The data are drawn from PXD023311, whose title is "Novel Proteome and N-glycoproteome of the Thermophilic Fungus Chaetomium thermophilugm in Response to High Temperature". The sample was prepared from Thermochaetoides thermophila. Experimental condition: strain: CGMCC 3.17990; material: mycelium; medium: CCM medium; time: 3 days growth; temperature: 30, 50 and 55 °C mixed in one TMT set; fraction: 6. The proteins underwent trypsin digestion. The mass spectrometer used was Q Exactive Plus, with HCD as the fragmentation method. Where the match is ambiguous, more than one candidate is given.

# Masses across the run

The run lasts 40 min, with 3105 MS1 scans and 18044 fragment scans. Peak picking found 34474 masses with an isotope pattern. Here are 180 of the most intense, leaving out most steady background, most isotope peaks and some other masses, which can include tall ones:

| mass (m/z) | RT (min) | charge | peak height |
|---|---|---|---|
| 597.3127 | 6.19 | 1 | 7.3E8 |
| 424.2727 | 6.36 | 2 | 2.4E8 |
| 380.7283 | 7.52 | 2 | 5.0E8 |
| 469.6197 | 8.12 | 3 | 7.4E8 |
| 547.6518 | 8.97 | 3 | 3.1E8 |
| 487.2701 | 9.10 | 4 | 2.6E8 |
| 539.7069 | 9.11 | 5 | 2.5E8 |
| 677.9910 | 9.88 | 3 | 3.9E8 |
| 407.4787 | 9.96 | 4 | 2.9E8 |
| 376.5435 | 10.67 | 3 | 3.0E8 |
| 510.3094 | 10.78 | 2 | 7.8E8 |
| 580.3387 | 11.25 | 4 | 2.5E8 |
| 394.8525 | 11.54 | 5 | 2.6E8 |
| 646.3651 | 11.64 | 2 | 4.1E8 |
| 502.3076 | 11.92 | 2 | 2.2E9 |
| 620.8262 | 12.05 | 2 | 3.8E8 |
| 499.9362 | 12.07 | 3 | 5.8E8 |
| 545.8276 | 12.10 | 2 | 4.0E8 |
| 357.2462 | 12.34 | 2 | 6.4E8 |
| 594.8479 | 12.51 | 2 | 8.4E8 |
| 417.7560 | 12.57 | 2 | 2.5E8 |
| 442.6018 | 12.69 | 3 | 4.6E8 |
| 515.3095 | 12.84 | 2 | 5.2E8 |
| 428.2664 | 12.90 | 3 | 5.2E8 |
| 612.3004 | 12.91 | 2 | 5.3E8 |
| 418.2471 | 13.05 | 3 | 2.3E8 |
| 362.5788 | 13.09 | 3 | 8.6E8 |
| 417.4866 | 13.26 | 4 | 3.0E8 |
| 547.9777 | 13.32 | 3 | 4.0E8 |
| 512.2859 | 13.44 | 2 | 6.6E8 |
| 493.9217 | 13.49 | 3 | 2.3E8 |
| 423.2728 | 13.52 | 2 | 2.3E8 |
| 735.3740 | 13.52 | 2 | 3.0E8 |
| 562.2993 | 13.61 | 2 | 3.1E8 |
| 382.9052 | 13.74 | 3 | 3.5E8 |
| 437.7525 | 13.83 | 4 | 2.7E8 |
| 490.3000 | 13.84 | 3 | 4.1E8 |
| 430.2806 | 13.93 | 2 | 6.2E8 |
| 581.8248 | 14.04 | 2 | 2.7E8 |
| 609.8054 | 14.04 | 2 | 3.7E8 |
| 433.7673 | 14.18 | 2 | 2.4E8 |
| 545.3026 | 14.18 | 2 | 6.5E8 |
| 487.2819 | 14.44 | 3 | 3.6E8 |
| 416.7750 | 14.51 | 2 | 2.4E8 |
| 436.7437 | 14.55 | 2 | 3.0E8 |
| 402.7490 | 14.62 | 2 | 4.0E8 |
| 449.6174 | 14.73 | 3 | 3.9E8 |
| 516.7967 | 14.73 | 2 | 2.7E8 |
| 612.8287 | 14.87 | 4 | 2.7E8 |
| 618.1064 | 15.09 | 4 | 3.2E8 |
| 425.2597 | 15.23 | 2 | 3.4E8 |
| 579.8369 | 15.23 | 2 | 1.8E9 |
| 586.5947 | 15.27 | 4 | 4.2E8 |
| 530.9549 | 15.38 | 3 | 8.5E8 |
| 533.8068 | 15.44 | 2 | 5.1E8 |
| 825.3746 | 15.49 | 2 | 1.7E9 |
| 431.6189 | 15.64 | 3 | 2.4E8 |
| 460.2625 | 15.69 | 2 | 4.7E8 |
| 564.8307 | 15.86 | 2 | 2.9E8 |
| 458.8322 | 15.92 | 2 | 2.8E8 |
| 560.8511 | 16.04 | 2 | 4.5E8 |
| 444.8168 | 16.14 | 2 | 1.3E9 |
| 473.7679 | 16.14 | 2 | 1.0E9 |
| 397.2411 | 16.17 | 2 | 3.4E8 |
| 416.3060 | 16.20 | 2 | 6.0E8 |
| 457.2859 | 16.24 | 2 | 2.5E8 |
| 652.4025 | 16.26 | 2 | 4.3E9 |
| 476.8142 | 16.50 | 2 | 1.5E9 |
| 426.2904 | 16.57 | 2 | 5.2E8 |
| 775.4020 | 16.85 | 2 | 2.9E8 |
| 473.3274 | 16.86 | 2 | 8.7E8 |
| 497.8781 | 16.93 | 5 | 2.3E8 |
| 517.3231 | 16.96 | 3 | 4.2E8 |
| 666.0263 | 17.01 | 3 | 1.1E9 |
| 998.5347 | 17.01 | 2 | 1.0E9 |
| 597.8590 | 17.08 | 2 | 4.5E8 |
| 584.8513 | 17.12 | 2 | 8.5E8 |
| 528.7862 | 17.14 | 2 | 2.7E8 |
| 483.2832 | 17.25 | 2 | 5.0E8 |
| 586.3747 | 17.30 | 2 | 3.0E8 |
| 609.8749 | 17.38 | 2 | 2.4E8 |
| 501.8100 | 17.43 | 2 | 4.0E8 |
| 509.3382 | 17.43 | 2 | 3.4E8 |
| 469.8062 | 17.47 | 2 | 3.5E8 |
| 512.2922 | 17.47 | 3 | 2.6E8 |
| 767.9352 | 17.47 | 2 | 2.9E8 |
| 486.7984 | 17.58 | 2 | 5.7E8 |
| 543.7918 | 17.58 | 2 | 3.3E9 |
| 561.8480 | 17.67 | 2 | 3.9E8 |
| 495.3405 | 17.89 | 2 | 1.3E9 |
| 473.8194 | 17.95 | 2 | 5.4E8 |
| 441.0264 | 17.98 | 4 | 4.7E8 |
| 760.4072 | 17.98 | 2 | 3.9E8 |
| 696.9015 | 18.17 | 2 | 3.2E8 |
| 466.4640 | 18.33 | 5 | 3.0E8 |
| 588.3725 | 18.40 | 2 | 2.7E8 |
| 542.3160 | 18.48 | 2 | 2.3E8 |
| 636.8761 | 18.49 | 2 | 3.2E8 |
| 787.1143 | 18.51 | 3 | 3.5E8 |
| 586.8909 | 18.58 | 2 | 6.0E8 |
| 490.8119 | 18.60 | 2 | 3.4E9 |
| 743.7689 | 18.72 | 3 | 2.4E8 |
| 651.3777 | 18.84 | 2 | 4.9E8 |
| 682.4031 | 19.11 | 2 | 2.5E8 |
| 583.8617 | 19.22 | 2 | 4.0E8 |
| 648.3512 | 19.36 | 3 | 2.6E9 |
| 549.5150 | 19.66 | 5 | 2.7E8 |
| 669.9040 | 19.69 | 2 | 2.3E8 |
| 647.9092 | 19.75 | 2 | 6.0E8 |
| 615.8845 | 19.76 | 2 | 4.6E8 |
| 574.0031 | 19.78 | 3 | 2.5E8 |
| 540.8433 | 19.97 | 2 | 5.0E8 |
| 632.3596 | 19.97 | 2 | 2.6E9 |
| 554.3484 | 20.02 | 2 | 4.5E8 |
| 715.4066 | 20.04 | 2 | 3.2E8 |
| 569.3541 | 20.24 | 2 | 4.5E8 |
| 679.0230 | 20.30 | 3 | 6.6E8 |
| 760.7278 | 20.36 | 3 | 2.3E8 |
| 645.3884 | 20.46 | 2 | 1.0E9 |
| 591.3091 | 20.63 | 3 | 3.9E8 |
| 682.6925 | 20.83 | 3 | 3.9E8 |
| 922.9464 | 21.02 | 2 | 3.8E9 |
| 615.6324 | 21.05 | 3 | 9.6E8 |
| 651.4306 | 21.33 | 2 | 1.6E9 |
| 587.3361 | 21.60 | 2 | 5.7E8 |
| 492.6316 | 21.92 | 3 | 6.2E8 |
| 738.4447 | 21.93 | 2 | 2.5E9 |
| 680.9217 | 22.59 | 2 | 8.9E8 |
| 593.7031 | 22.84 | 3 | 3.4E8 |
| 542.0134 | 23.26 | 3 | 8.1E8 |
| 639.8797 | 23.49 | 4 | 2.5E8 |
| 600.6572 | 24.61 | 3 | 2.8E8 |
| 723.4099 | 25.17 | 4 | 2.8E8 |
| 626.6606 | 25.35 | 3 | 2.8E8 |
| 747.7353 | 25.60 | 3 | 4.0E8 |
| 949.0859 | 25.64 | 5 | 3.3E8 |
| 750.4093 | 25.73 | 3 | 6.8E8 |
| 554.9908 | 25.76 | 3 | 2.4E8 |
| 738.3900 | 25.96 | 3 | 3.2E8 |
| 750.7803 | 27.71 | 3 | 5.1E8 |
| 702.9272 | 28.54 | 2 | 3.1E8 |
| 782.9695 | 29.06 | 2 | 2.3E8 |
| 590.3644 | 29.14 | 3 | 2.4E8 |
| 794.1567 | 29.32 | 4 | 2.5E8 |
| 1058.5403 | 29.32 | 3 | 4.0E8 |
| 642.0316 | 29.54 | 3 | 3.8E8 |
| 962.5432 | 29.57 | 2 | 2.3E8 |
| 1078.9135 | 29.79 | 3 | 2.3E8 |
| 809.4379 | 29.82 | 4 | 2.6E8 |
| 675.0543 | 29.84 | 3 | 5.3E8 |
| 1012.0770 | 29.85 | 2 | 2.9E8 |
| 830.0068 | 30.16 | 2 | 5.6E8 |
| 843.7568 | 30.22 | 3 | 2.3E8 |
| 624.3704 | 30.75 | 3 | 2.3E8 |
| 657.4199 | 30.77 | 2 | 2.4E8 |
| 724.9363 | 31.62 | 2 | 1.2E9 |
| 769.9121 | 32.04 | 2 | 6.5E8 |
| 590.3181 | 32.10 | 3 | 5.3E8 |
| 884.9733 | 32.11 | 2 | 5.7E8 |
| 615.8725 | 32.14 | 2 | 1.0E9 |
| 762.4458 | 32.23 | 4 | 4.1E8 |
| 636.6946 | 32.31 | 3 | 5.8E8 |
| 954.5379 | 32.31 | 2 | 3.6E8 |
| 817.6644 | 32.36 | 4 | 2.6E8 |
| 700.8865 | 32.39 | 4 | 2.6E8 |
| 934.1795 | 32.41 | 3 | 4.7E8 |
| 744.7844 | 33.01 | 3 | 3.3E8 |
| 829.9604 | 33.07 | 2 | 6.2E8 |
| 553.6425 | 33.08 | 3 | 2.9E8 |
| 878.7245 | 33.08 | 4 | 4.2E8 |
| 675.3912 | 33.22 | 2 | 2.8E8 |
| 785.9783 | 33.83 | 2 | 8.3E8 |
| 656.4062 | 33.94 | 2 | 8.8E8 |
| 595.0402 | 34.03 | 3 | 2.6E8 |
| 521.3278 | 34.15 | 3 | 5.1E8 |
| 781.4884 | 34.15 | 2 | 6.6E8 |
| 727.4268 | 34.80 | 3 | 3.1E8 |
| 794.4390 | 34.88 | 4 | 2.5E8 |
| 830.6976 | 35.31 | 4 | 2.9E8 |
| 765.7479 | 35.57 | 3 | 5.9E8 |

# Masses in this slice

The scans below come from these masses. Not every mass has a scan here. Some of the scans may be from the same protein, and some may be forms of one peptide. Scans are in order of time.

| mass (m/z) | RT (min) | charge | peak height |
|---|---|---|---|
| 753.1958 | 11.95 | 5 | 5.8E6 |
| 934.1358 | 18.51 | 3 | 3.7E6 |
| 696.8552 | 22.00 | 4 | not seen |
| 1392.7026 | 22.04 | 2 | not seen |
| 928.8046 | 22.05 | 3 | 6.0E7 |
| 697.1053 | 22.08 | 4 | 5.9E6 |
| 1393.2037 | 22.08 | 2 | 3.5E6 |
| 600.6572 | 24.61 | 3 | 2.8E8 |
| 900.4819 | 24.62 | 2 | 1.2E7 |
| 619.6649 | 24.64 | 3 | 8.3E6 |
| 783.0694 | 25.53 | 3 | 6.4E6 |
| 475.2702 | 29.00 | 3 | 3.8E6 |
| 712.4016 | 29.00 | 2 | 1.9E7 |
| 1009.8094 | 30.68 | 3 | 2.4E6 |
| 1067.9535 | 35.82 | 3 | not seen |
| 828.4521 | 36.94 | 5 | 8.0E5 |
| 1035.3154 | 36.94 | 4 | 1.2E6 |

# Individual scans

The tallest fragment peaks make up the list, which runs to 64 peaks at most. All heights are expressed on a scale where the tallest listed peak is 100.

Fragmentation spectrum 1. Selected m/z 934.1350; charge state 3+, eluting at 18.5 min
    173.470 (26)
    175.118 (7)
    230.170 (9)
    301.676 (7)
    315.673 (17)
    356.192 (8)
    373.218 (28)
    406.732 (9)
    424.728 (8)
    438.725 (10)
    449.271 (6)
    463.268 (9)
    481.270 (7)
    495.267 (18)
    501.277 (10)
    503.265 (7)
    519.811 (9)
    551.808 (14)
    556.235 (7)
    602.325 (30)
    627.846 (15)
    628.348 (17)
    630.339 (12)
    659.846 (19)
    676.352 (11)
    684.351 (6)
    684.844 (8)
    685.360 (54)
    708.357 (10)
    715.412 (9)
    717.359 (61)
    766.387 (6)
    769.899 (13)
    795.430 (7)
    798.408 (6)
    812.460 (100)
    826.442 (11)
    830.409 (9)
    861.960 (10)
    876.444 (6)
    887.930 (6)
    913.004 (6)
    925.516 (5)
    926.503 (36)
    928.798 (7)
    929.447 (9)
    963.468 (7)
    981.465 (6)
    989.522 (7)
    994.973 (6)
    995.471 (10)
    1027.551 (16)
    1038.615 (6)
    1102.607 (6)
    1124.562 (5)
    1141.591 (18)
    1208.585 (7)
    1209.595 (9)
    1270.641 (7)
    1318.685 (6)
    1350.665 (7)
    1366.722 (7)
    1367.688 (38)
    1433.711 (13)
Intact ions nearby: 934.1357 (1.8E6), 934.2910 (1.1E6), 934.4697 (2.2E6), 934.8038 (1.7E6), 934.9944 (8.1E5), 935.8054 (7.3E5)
Peptide candidates:
#1 [TMT6plex]-REDM[Oxidation]VILTDDPENTNPITQPTR (99%)
Protein: Peptidase C14 caspase domain-containing protein (CTHT_0074520, G0SI51, Chaetomium thermophilum)
Fragment assignments: y1 (175.12), intact tag (230.17), b3^2 (315.67), y3-NH3 (356.19), y3 (373.22), y7^2 (406.73), b5^2 (438.73), b6^2 (495.27), y4 (501.28), b7^2 (551.81), int. PENTN (556.24), y5 (602.33), b3 (630.34), b9^2 (659.85), y12^2 (684.35), b10-H2O^2 (708.36), y6 (715.41), b10^2 (717.36), y7-NH3 (795.43), y7 (812.46), b12^2 (830.41), b5 (876.44), y8 (926.50), b14-NH3^2 (929.45), b6 (989.52), b15^2 (994.97), b15^2 isotope (995.47), y9 (1027.55), b7-CH4SO (1038.62), b7 (1102.61), y10-NH3 (1124.56), y10 (1141.59), y11 (1270.64), b9 (1318.69), y12-NH3 (1350.67), y12 (1367.69), b10 (1433.71)

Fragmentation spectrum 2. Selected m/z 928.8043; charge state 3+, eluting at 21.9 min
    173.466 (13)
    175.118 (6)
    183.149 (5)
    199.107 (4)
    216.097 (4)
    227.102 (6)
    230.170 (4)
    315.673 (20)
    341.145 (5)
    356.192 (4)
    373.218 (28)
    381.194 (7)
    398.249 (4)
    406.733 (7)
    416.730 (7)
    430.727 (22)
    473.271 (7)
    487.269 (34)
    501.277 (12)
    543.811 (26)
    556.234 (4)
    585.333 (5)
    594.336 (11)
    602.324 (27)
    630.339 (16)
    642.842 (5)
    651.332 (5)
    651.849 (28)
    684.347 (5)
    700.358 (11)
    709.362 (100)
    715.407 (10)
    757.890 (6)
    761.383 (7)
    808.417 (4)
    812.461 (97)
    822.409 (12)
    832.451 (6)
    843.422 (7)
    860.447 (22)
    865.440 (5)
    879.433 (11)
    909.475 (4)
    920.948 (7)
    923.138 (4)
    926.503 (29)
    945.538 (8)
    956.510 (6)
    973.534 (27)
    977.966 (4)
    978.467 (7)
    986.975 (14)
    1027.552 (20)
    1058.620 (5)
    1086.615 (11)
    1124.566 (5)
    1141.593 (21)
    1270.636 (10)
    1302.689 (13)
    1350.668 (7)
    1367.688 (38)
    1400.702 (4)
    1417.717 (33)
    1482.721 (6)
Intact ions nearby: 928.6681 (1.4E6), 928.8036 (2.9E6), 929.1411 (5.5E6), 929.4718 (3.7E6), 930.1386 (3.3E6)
Relative to scan 1, this peptide measures about 15.99 Da lighter. Shared peaks include that scan's y7, y7^2, y8, y9, y10, y11, y12 and y12^2. Shifted by that mass, divided by the ion's charge: that scan's b5 to 860.45, b5^2 to 430.73, b6 to 973.53, b6^2 to 487.27, b7 to 1086.62.
Peptide candidates:
#1 [TMT6plex]-REDMVILTDDPENTNPITQPTR (99%)
Protein: Peptidase C14 caspase domain-containing protein (CTHT_0074520, G0SI51, Chaetomium thermophilum)
Fragment assignments: y1 (175.12), int. PT (199.11), int. NT (216.10), int. PE (227.10), intact tag (230.17), b3^2 (315.67), int. PEN (341.15), y3-NH3 (356.19), y3 (373.22), b4^2 (381.19), y7^2 (406.73), b5^2 (430.73), b6^2 (487.27), y4 (501.28), b7^2 (543.81), int. PENTN (556.23), b8-H2O^2 (585.33), b8^2 (594.34), y5 (602.32), b3 (630.34), b9-H2O^2 (642.84), b9^2 (651.85), y12^2 (684.35), b10-H2O^2 (700.36), b10^2 (709.36), y6 (715.41), b11^2 (757.89), b4 (761.38), y7 (812.46), b12^2 (822.41), a5 (832.45), b5-NH3 (843.42), b5 (860.45), b13^2 (879.43), y8-NH3 (909.48), b14-H2O^2 (920.95), y8 (926.50), a6 (945.54), b6-NH3 (956.51), b6 (973.53), b15-H2O^2 (977.97), b15-NH3^2 (978.47), b15^2 (986.98), y9 (1027.55), a7 (1058.62), b7 (1086.62), y10-NH3 (1124.57), y10 (1141.59), y11 (1270.64), b9 (1302.69), y12-NH3 (1350.67), y12 (1367.69), b10-NH3 (1400.70), b10 (1417.72), y13 (1482.72)

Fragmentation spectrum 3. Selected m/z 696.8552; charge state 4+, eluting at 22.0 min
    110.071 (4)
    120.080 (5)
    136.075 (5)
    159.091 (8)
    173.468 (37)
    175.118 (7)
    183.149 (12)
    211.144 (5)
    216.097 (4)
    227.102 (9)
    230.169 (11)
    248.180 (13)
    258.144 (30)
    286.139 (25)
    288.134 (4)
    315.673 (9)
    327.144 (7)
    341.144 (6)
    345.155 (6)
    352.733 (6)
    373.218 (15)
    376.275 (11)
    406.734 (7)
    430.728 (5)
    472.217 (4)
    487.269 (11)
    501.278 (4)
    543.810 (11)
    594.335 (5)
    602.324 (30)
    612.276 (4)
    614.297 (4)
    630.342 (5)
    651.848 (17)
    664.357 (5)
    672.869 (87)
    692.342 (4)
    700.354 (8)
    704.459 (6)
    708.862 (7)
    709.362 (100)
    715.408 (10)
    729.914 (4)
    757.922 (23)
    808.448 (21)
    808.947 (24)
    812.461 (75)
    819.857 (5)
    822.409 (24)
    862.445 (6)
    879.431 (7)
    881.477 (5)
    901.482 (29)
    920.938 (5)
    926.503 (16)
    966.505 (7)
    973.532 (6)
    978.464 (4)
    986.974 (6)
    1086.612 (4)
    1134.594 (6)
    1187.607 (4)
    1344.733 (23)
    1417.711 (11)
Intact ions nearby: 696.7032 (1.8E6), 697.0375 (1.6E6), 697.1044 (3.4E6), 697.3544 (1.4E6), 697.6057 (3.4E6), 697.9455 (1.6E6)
The same neutral mass as scan 2, at another charge and at about the same time. Recurring here: scan 2's y1, y3, y4, y5, y6, y7, y7^2 and y8.
Peptide candidates:
#1 [TMT6plex]-REDMVILTDDPENTNPITQPTR (99%)
Protein: Peptidase C14 caspase domain-containing protein (CTHT_0074520, G0SI51, Chaetomium thermophilum)
Fragment assignments: y1 (175.12), int. PI-CO (183.15), int. PI (211.14), int. NT (216.10), int. PE (227.10), intact tag (230.17), b3^2 (315.67), int. PEN (341.14), y3 (373.22), y7^2 (406.73), b5^2 (430.73), b6^2 (487.27), y4 (501.28), b7^2 (543.81), b8^2 (594.34), y5 (602.32), b3 (630.34), b9^2 (651.85), b10-H2O^2 (700.35), b10^2 (709.36), y6 (715.41), y7 (812.46), b12^2 (822.41), b13^2 (879.43), y8 (926.50), b6 (973.53), b15-NH3^2 (978.46), b15^2 (986.97), b7 (1086.61), b10 (1417.71)

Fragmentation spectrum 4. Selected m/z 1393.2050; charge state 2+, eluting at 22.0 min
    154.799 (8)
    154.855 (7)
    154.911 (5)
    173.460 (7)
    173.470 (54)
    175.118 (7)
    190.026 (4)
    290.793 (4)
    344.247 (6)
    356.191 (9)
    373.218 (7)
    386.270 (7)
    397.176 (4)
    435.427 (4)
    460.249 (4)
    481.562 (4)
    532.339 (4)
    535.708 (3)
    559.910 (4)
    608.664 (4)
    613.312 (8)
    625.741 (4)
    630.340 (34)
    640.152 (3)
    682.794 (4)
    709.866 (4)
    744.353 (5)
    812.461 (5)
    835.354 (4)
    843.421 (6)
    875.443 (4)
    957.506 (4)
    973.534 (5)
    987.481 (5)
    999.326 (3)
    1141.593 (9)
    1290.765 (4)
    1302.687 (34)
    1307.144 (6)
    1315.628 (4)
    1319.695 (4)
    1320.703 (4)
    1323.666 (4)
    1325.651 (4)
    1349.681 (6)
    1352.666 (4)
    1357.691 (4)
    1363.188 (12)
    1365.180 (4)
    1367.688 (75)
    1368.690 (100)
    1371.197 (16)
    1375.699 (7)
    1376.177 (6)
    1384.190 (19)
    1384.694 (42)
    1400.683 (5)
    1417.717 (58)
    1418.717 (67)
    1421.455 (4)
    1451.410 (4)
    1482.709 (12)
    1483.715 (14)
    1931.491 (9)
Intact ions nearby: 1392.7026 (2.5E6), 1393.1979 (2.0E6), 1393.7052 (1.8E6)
Peptide candidates:
#1 [TMT6plex]-REDMVILTDDPENTNPITQPTR with an M+1 precursor (90%)
Protein: Peptidase C14 caspase domain-containing protein (CTHT_0074520, G0SI51, Chaetomium thermophilum)
Fragment assignments: y1 (175.12), y3-NH3 (356.19), y3 (373.22), b1 (386.27), b3-NH3 (613.31), b3 (630.34), b4-NH3 (744.35), y7 (812.46), b5-NH3 (843.42), b6 (973.53), y10 (1141.59), b9 (1302.69), y12-H2O (1349.68), y12 (1367.69), y12 isotope (1368.69), p-NH3^2 (1384.19), p-NH3^2 isotope (1384.69), b10-NH3 (1400.68), b10 (1417.72), b10 isotope (1418.72), y13 (1482.71), y13 isotope (1483.72)

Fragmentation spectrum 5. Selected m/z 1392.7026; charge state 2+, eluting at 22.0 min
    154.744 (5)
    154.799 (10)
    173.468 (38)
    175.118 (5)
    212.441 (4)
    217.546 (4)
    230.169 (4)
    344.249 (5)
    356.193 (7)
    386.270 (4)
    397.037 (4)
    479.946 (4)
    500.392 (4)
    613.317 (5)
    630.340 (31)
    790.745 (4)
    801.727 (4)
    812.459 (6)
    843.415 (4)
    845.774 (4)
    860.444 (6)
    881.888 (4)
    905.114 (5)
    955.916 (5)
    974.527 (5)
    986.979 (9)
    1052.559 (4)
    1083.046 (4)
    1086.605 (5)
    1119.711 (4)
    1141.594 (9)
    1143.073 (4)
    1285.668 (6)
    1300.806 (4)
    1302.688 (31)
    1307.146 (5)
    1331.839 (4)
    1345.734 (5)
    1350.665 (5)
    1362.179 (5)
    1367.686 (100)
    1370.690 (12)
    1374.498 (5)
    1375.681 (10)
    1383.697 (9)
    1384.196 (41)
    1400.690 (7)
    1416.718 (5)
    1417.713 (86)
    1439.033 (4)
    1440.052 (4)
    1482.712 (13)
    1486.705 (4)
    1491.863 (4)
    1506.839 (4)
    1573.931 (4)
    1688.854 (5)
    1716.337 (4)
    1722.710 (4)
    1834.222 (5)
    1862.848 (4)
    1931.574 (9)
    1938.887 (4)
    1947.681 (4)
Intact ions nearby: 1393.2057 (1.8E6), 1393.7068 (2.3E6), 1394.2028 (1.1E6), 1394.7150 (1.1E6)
The same neutral mass as scan 2, in a different charge state and at about the same time. The peaks in common include scan 2's b9, b10, b15^2, y1, y7, y10, y12 and y13.
Peptide candidates:
#1 [TMT6plex]-REDMVILTDDPENTNPITQPTR (90%)
Protein: Peptidase C14 caspase domain-containing protein (CTHT_0074520, G0SI51, Chaetomium thermophilum)
Fragment assignments: y1 (175.12), intact tag (230.17), y3-NH3 (356.19), b1 (386.27), b3-NH3 (613.32), b3 (630.34), y7 (812.46), b5-NH3 (843.42), b5 (860.44), b15^2 (986.98), b17-H2O^2 (1083.05), b7 (1086.61), y10 (1141.59), b9-NH3 (1285.67), b9 (1302.69), y12-NH3 (1350.67), y12 (1367.69), p-H2O^2 (1383.70), p-NH3^2 (1384.20), b10-NH3 (1400.69), b10 (1417.71), y13 (1482.71)

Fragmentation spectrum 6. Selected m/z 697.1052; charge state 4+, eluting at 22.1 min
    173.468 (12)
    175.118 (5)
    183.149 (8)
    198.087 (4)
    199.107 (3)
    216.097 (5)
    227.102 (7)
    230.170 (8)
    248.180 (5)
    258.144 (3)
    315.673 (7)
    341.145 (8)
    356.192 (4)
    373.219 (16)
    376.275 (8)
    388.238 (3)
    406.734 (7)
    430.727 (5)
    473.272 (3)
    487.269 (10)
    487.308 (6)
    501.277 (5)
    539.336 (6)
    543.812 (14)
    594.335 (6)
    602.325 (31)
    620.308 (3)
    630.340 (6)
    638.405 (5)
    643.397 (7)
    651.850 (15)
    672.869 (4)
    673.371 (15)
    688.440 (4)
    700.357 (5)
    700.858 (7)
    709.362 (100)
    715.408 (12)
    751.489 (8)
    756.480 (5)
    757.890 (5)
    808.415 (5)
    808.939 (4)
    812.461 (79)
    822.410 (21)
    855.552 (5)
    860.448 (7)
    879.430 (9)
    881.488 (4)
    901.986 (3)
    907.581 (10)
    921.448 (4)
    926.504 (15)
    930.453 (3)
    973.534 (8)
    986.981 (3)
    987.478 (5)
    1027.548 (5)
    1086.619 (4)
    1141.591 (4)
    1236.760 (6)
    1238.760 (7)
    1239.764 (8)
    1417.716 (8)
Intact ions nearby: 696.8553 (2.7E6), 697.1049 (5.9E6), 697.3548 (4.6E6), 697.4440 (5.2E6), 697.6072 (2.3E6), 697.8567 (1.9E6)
Peptide candidates:
#1 [TMT6plex]-REDMVILTDDPENTNPITQPTR with an M+1 precursor (99%)
Protein: Peptidase C14 caspase domain-containing protein (CTHT_0074520, G0SI51, Chaetomium thermophilum)
Fragment assignments: y1 (175.12), int. NT-H2O (198.09), int. PT (199.11), int. NT (216.10), int. PE (227.10), intact tag (230.17), b3^2 (315.67), int. PEN (341.15), y3-NH3 (356.19), y3 (373.22), y7^2 (406.73), b5^2 (430.73), b6^2 (487.27), y4 (501.28), b7^2 (543.81), b8^2 (594.34), y5 (602.33), b3 (630.34), b9^2 (651.85), b10-H2O^2 (700.36), b10-H2O^2 isotope (700.86), b10^2 (709.36), y6 (715.41), b11^2 (757.89), y7 (812.46), b12^2 (822.41), b5 (860.45), b13^2 (879.43), b14-NH3^2 (921.45), y8 (926.50), b6 (973.53), b15^2 (986.98), b15^2 isotope (987.48), y9 (1027.55), b7 (1086.62), y10 (1141.59), b10 (1417.72)

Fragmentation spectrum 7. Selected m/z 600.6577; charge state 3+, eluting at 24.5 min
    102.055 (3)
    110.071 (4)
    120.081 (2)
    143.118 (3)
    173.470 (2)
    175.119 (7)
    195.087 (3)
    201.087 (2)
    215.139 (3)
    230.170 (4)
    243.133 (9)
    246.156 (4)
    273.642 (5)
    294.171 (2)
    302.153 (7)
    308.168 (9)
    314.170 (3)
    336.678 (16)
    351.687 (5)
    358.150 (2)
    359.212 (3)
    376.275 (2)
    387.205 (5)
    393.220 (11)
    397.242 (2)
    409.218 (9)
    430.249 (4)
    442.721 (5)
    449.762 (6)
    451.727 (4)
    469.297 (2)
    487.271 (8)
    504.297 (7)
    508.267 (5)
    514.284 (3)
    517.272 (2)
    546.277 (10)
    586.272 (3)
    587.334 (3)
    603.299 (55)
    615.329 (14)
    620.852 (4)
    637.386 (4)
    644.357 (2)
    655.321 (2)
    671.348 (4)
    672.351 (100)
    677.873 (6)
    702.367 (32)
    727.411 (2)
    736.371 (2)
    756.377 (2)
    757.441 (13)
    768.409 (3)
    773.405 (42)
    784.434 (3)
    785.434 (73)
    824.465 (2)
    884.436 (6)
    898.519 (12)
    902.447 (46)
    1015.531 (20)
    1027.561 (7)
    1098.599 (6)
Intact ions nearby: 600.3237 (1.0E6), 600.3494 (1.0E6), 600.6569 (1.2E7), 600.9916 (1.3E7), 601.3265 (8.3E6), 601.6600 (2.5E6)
Peptide candidates:
#1 [TMT6plex]-EAGQGLLEAVGHYAR (99%)
Protein: Peptidase C14 caspase domain-containing protein (CTHT_0074520, G0SI51, Chaetomium thermophilum)
Fragment assignments: imm(E) (102.06), imm(H) (110.07), y1 (175.12), int. GH (195.09), int. EA (201.09), int. LE-CO (215.14), intact tag (230.17), int. LE (243.13), y2 (246.16), y4^2 (273.64), y5^2 (302.15), int. LEA (314.17), y6^2 (351.69), int. GHY (358.15), b1 (359.21), y7^2 (387.21), y3 (409.22), b2 (430.25), y8-H2O^2 (442.72), y8^2 (451.73), b3 (487.27), y9^2 (508.27), y4 (546.28), y5-NH3 (586.27), a4 (587.33), y5 (603.30), b4 (615.33), a5 (644.36), b5-NH3 (655.32), b5 (672.35), y6 (702.37), y7-NH3 (756.38), a6 (757.44), b6-NH3 (768.41), y7 (773.41), b6 (785.43), y8-H2O (884.44), b7 (898.52), y8 (902.45), y9 (1015.53), b8 (1027.56), b9 (1098.60)

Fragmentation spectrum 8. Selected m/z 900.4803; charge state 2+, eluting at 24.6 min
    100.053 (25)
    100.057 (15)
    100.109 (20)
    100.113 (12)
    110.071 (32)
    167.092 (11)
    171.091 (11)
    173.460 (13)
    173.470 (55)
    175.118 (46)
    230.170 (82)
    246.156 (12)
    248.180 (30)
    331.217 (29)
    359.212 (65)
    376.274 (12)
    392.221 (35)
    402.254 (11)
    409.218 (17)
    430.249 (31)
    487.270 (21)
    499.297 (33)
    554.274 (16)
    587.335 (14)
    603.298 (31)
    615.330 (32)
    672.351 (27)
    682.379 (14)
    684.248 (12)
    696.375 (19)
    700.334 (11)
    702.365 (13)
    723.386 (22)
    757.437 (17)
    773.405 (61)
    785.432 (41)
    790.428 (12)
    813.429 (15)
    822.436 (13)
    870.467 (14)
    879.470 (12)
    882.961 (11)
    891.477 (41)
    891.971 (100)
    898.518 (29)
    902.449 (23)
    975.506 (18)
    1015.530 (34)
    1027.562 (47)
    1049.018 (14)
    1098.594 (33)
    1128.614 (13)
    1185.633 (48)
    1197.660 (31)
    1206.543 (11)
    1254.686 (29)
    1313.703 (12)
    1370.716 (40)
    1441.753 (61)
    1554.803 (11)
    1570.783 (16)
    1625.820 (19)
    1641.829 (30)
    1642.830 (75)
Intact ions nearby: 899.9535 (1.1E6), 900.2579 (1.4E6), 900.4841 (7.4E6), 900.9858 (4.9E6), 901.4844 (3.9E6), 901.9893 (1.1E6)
The same neutral mass as scan 7, in a different charge state and at about the same time. Recurring here: scan 7's y1, y2, y3, y5, y6, y7, y8 and y9.
Peptide candidates:
#1 [TMT6plex]-EAGQGLLEAVGHYAR (99%)
Protein: Peptidase C14 caspase domain-containing protein (CTHT_0074520, G0SI51, Chaetomium thermophilum)
Fragment assignments: imm(H) (110.07), y1 (175.12), intact tag (230.17), y2 (246.16), a1 (331.22), b1 (359.21), a2 (402.25), y3 (409.22), b2 (430.25), b3 (487.27), a4 (587.34), y5 (603.30), b4 (615.33), b5 (672.35), b12^2 (696.38), y6 (702.37), a6 (757.44), y7 (773.41), b6 (785.43), b14^2 (813.43), p-H2O^2 (891.48), p-NH3^2 (891.97), b7 (898.52), y8 (902.45), y9 (1015.53), b8 (1027.56), b9 (1098.59), y10 (1128.61), y11 (1185.63), b10 (1197.66), b11 (1254.69), y12 (1313.70), y13 (1370.72), y14 (1441.75), b13 (1554.80)

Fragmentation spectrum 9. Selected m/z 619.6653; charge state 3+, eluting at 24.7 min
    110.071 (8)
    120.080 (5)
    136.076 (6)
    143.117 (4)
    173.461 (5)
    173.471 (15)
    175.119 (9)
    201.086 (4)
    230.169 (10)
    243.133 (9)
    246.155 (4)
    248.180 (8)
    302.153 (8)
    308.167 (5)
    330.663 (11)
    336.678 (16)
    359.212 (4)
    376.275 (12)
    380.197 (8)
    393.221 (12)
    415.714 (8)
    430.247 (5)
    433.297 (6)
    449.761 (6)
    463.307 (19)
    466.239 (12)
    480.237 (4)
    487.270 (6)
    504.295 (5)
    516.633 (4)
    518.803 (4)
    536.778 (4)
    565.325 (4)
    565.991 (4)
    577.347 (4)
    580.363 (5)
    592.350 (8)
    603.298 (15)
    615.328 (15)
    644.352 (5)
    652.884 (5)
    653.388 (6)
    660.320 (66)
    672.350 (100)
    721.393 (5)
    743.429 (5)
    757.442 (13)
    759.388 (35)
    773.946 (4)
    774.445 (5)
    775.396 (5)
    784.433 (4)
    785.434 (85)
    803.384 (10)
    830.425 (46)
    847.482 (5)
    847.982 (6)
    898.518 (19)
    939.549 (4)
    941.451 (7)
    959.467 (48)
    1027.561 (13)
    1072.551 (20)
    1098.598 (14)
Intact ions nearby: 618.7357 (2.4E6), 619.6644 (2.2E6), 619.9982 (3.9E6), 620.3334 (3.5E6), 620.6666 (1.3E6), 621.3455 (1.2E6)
Peptide candidates:
#1 [TMT6plex]-EAGQGLLEAVGH[Carbamidomethyl]YAR (35%)
Protein: Peptidase C14 caspase domain-containing protein (CTHT_0074520, G0SI51, Chaetomium thermophilum), if the peptide is right
Fragment assignments: imm(H) (110.07), imm(Y) (136.08), y1 (175.12), int. EA (201.09), intact tag (230.17), int. LE (243.13), y2 (246.16), y4^2 (302.15), y5^2 (330.66), b1 (359.21), y6^2 (380.20), y7^2 (415.71), b2 (430.25), y8^2 (480.24), b3 (487.27), y9^2 (536.78), y4 (603.30), b4 (615.33), a5 (644.35), y5 (660.32), b5 (672.35), a6 (757.44), y6 (759.39), b6 (785.43), y7 (830.43), b7 (898.52), y8-H2O (941.45), y8 (959.47), b8 (1027.56), y9 (1072.55), b9 (1098.60)

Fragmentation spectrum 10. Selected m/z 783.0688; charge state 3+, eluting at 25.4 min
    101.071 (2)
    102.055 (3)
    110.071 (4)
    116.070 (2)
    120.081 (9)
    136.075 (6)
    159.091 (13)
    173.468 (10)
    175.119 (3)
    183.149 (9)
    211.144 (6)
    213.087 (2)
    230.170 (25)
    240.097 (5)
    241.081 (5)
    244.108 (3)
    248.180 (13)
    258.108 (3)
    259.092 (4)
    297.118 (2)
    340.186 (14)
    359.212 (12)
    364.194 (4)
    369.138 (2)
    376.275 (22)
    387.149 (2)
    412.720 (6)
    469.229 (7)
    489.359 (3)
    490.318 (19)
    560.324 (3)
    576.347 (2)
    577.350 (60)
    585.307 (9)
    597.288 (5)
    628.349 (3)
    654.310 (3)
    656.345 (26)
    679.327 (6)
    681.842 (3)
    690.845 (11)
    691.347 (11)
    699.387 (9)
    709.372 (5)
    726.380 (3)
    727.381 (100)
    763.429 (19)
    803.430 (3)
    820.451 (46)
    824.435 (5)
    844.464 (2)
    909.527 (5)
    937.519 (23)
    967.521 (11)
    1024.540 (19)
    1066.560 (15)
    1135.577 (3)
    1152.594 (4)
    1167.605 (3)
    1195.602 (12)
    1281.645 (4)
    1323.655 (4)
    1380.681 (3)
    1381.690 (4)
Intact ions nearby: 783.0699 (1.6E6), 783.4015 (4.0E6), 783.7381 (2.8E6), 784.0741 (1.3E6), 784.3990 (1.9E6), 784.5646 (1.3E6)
Peptide candidates:
#1 [TMT6plex]-EPEAAPIEEQGFGWSNK[TMT6plex] (99%)
Protein: Catalase-peroxidase (katG, G0SFS6, Chaetomium thermophilum)
Fragment assignments: imm(Q) (101.07), imm(E) (102.06), imm(F) (120.08), imm(W) (159.09), int. PI-CO (183.15), int. PI (211.14), intact tag (230.17), int. EQ-H2O (240.10), int. EE-H2O (241.08), int. GW (244.11), int. EQ (258.11), int. EE (259.09), int. PIE (340.19), b1 (359.21), int. EEQ-H2O (369.14), y1 (376.28), int. EEQ (387.15), int. PIEE (469.23), y2 (490.32), y3-NH3 (560.32), y3 (577.35), b3 (585.31), int. PIEEQ (597.29), a4 (628.35), int. PIEEQG (654.31), b4 (656.35), a5 (699.39), b5-H2O (709.37), b5 (727.38), y4 (763.43), y5-NH3 (803.43), y5 (820.45), b6 (824.44), a7 (909.53), b7 (937.52), y6 (967.52), y7 (1024.54), b8 (1066.56), y8-NH3 (1135.58), y8 (1152.59), a9 (1167.61), b9 (1195.60), y9 (1281.65), b10 (1323.66), b11 (1380.68), b11 isotope (1381.69)

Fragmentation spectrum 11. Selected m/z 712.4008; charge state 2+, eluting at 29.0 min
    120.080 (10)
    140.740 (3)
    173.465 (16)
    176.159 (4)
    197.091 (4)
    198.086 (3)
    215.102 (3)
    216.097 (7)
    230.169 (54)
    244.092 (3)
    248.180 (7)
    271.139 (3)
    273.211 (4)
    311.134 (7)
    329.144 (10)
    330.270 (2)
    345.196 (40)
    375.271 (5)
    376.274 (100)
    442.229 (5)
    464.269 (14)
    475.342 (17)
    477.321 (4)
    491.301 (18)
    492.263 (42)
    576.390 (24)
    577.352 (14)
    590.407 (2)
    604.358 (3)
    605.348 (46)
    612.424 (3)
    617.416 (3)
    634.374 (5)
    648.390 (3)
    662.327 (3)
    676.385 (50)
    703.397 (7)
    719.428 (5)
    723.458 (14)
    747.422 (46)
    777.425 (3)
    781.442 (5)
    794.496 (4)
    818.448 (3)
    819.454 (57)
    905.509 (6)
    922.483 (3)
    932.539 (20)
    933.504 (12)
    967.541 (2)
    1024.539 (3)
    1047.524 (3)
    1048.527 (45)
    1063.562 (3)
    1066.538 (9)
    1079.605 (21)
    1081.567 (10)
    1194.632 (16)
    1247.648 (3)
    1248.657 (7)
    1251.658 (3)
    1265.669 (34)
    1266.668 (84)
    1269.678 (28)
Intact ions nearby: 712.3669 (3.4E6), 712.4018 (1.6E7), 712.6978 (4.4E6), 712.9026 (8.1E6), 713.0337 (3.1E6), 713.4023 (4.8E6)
Peptide candidates:
#1 [TMT6plex]-DFIAAWDK[TMT6plex] (99%)
Protein: Catalase-peroxidase (katG, G0SFS6, Chaetomium thermophilum)
Fragment assignments: imm(F) (120.08), intact tag (230.17), b1 (345.20), y1 (376.27), a2 (464.27), y2 (491.30), b2 (492.26), a3 (577.35), b3 (605.35), a4 (648.39), b4 (676.39), p-H2O^2 (703.40), a5 (719.43), b5 (747.42), y5 (819.45), a6 (905.51), y6 (932.54), b6 (933.50), b7 (1048.53), y7 (1079.61)

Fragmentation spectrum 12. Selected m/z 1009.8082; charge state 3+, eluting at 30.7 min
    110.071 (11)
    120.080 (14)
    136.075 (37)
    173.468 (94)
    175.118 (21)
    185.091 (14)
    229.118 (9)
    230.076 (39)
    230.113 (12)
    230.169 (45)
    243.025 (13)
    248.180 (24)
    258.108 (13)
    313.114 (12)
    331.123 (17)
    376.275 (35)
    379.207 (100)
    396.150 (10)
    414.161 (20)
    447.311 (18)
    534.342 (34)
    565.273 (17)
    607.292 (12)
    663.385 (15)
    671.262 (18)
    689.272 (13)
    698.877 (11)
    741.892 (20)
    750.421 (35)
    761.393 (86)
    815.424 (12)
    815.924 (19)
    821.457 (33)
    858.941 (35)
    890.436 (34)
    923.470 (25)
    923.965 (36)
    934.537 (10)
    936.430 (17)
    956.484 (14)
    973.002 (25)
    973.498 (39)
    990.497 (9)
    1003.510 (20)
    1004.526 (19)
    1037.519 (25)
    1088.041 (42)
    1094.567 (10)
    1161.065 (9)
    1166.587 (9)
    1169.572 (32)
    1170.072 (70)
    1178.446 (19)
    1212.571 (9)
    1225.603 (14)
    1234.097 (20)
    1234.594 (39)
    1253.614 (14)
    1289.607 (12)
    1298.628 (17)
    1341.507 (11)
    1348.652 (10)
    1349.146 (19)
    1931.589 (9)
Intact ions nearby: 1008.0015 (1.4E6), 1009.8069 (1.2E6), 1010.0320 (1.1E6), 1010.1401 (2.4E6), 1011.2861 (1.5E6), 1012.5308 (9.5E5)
Peptide candidates:
#1 [TMT6plex]-NDTTQEYTEVESFSYLEPVADGFR with an M+1 precursor (90%)
Protein: Catalase-peroxidase (katG, G0SFS6, Chaetomium thermophilum)
Fragment assignments: imm(F) (120.08), imm(Y) (136.08), y1 (175.12), intact tag (230.17), y3 (379.21), y5 (565.27), y7 (761.39), y8 (890.44), y9 (1003.51), y10 (1166.59), y11 (1253.61)

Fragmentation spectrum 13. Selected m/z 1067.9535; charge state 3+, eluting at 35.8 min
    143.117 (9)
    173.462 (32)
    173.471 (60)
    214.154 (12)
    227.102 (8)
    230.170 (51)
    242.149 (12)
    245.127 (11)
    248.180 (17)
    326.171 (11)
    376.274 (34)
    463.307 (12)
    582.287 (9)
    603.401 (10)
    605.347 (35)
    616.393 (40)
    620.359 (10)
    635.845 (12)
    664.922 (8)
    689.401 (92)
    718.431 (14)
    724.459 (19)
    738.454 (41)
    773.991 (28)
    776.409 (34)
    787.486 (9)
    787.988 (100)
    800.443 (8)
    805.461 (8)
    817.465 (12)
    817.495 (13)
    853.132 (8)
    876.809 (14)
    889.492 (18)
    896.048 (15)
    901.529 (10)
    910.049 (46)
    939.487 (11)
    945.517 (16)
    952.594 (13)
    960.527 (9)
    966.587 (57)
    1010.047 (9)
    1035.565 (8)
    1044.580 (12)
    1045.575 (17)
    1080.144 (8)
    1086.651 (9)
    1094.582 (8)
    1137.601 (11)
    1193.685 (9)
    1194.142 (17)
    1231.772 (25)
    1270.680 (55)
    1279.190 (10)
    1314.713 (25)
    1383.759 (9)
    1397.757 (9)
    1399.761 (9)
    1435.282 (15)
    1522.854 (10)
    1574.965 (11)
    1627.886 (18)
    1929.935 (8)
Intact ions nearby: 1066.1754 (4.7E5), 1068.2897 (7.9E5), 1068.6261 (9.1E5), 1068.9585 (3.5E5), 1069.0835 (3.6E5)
Peptide candidates: no confident match

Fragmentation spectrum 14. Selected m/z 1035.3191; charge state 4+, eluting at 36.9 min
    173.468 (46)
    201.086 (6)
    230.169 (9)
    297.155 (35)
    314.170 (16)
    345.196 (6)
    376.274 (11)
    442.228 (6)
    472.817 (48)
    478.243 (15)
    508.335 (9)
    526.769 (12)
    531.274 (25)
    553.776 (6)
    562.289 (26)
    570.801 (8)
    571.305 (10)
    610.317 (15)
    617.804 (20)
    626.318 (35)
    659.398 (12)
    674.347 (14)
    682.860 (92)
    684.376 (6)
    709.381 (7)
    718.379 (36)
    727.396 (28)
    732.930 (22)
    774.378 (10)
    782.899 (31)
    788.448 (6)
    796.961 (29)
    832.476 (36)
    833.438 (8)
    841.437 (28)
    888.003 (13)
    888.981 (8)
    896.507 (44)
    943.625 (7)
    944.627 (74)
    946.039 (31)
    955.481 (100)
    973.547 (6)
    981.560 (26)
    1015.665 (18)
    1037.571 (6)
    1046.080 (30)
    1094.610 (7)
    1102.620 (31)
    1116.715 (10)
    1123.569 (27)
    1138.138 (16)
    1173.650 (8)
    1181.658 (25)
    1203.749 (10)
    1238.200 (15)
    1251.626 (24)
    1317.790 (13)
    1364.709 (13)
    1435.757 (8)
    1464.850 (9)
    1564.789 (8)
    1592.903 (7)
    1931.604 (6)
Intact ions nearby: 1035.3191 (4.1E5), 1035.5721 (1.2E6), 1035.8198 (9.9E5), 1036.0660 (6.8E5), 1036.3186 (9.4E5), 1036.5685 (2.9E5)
Peptide candidates:
#1 [TMT6plex]-DWPVNNPAQLAEVLSALEAVQAQFNSTAPGGK[TMT6plex]K[TMT6plex] (99%)
Protein: Catalase-peroxidase (katG, G0SFS6, Chaetomium thermophilum)
Fragment assignments: int. AE (201.09), intact tag (230.17), int. PAQ (297.16), int. LAE (314.17), b1 (345.20), y1 (376.27), int. QLAE (442.23), y5^2 (472.82), y6^2 (508.34), b2 (531.27), b3-H2O (610.32), y9^2 (659.40), b4-H2O (709.38), b4 (727.40), y10^2 (732.93), y11-NH3^2 (788.45), y11^2 (796.96), y12^2 (832.48), b5 (841.44), y13^2 (896.51), y5 (944.63), y14^2 (946.04), b6 (955.48), y15^2 (981.56), y6 (1015.67), y16-NH3^2 (1037.57), y16^2 (1046.08), y17^2 (1102.62), y7 (1116.72), b8 (1123.57), y18^2 (1138.14), y19^2 (1181.66), y8 (1203.75), y20^2 (1238.20), b9 (1251.63), y9 (1317.79), b10 (1364.71), b11 (1435.76), y10 (1464.85), b12 (1564.79), y11 (1592.90)

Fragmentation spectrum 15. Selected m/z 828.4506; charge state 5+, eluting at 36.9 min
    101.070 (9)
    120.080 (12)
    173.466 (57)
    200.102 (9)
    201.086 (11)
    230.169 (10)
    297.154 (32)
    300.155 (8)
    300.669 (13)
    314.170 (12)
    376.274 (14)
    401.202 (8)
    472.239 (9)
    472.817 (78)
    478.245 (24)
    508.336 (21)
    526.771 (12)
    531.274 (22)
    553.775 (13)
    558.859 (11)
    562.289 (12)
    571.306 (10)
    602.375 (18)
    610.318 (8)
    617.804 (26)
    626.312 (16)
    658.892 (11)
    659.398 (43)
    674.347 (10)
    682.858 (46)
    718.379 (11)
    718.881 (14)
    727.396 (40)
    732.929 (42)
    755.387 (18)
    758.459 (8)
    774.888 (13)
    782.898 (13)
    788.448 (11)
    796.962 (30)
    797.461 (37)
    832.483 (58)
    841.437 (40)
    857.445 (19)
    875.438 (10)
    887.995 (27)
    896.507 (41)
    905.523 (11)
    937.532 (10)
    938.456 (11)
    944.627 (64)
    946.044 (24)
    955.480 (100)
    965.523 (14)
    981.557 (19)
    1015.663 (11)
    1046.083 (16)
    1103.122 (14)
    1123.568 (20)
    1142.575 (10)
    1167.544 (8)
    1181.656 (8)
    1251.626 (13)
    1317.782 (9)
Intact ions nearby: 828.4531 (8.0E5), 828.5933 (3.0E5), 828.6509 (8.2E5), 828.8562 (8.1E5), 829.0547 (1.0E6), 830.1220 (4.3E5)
Same neutral mass as scan 14, at another charge and at about the same time. Shared peaks include that scan's y10^2, y11^2, y12^2, y13^2, y14^2, y15^2, y16^2 and y19^2.
Peptide candidates:
#1 [TMT6plex]-DWPVNNPAQLAEVLSALEAVQAQFNSTAPGGK[TMT6plex]K[TMT6plex] (90%)
Protein: Catalase-peroxidase (katG, G0SFS6, Chaetomium thermophilum)
Fragment assignments: imm(Q) (101.07), imm(F) (120.08), int. AQ (200.10), int. AE (201.09), intact tag (230.17), int. PAQ (297.15), int. AEV (300.16), int. LAE (314.17), y1 (376.27), int. SALE (401.20), y5^2 (472.82), y6^2 (508.34), b2 (531.27), y7^2 (558.86), y8^2 (602.38), b3-H2O (610.32), y9^2 (659.40), b4 (727.40), y10^2 (732.93), y11-NH3^2 (788.45), y11^2 (796.96), y11^2 isotope (797.46), y12^2 (832.48), b5 (841.44), y13-NH3^2 (888.00), y13^2 (896.51), y14-NH3^2 (937.53), b6-NH3 (938.46), y5 (944.63), y14^2 (946.04), b6 (955.48), y15^2 (981.56), y6 (1015.66), y16^2 (1046.08), b8 (1123.57), y19^2 (1181.66), b9 (1251.63), y9 (1317.78)

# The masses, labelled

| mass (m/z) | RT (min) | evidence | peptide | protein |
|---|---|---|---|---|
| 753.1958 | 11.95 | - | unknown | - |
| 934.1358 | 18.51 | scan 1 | [TMT6plex]-REDM[Oxidation]VILTDDPENTNPITQPTR | Peptidase C14 caspase domain-containing protein (G0SI51) |
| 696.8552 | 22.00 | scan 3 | [TMT6plex]-REDMVILTDDPENTNPITQPTR | Peptidase C14 caspase domain-containing protein (G0SI51) |
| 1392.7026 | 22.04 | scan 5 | [TMT6plex]-REDMVILTDDPENTNPITQPTR | Peptidase C14 caspase domain-containing protein (G0SI51) |
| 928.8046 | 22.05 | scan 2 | [TMT6plex]-REDMVILTDDPENTNPITQPTR | Peptidase C14 caspase domain-containing protein (G0SI51) |
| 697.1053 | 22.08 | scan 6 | [TMT6plex]-REDMVILTDDPENTNPITQPTR with an M+1 precursor | Peptidase C14 caspase domain-containing protein (G0SI51) |
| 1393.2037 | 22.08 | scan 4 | [TMT6plex]-REDMVILTDDPENTNPITQPTR with an M+1 precursor | Peptidase C14 caspase domain-containing protein (G0SI51) |
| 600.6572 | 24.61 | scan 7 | [TMT6plex]-EAGQGLLEAVGHYAR | Peptidase C14 caspase domain-containing protein (G0SI51) |
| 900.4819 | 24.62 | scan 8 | [TMT6plex]-EAGQGLLEAVGHYAR | Peptidase C14 caspase domain-containing protein (G0SI51) |
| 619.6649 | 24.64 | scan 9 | [TMT6plex]-EAGQGLLEAVGH[Carbamidomethyl]YAR (only a guess) | Peptidase C14 caspase domain-containing protein (G0SI51), if the peptide is right |
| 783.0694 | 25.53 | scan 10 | [TMT6plex]-EPEAAPIEEQGFGWSNK[TMT6plex] | katG |
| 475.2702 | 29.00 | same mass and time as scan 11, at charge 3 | [TMT6plex]-DFIAAWDK[TMT6plex] | katG |
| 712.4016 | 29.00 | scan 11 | [TMT6plex]-DFIAAWDK[TMT6plex] | katG |
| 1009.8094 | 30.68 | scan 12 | [TMT6plex]-NDTTQEYTEVESFSYLEPVADGFR with an M+1 precursor | katG |
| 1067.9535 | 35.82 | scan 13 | unknown | - |
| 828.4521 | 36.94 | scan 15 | [TMT6plex]-DWPVNNPAQLAEVLSALEAVQAQFNSTAPGGK[TMT6plex]K[TMT6plex] | katG |
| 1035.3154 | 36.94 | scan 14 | [TMT6plex]-DWPVNNPAQLAEVLSALEAVQAQFNSTAPGGK[TMT6plex]K[TMT6plex] | katG |

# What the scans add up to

- Scans 1, 2, 3, 4, 5, 6, 7 and 8: 2 peptides of Peptidase C14 caspase domain-containing protein (CTHT_0074520, G0SI51, Chaetomium thermophilum). These scans cover residues 155-176 and 285-299 of its 412 residues. Scan 9 may belong here too.
- Scans 10, 11, 12, 14 and 15: 4 peptides of Catalase-peroxidase (katG, G0SFS6, Chaetomium thermophilum). These scans cover residues 276-292, 492-524, 554-577 and 704-711 of its 723 residues.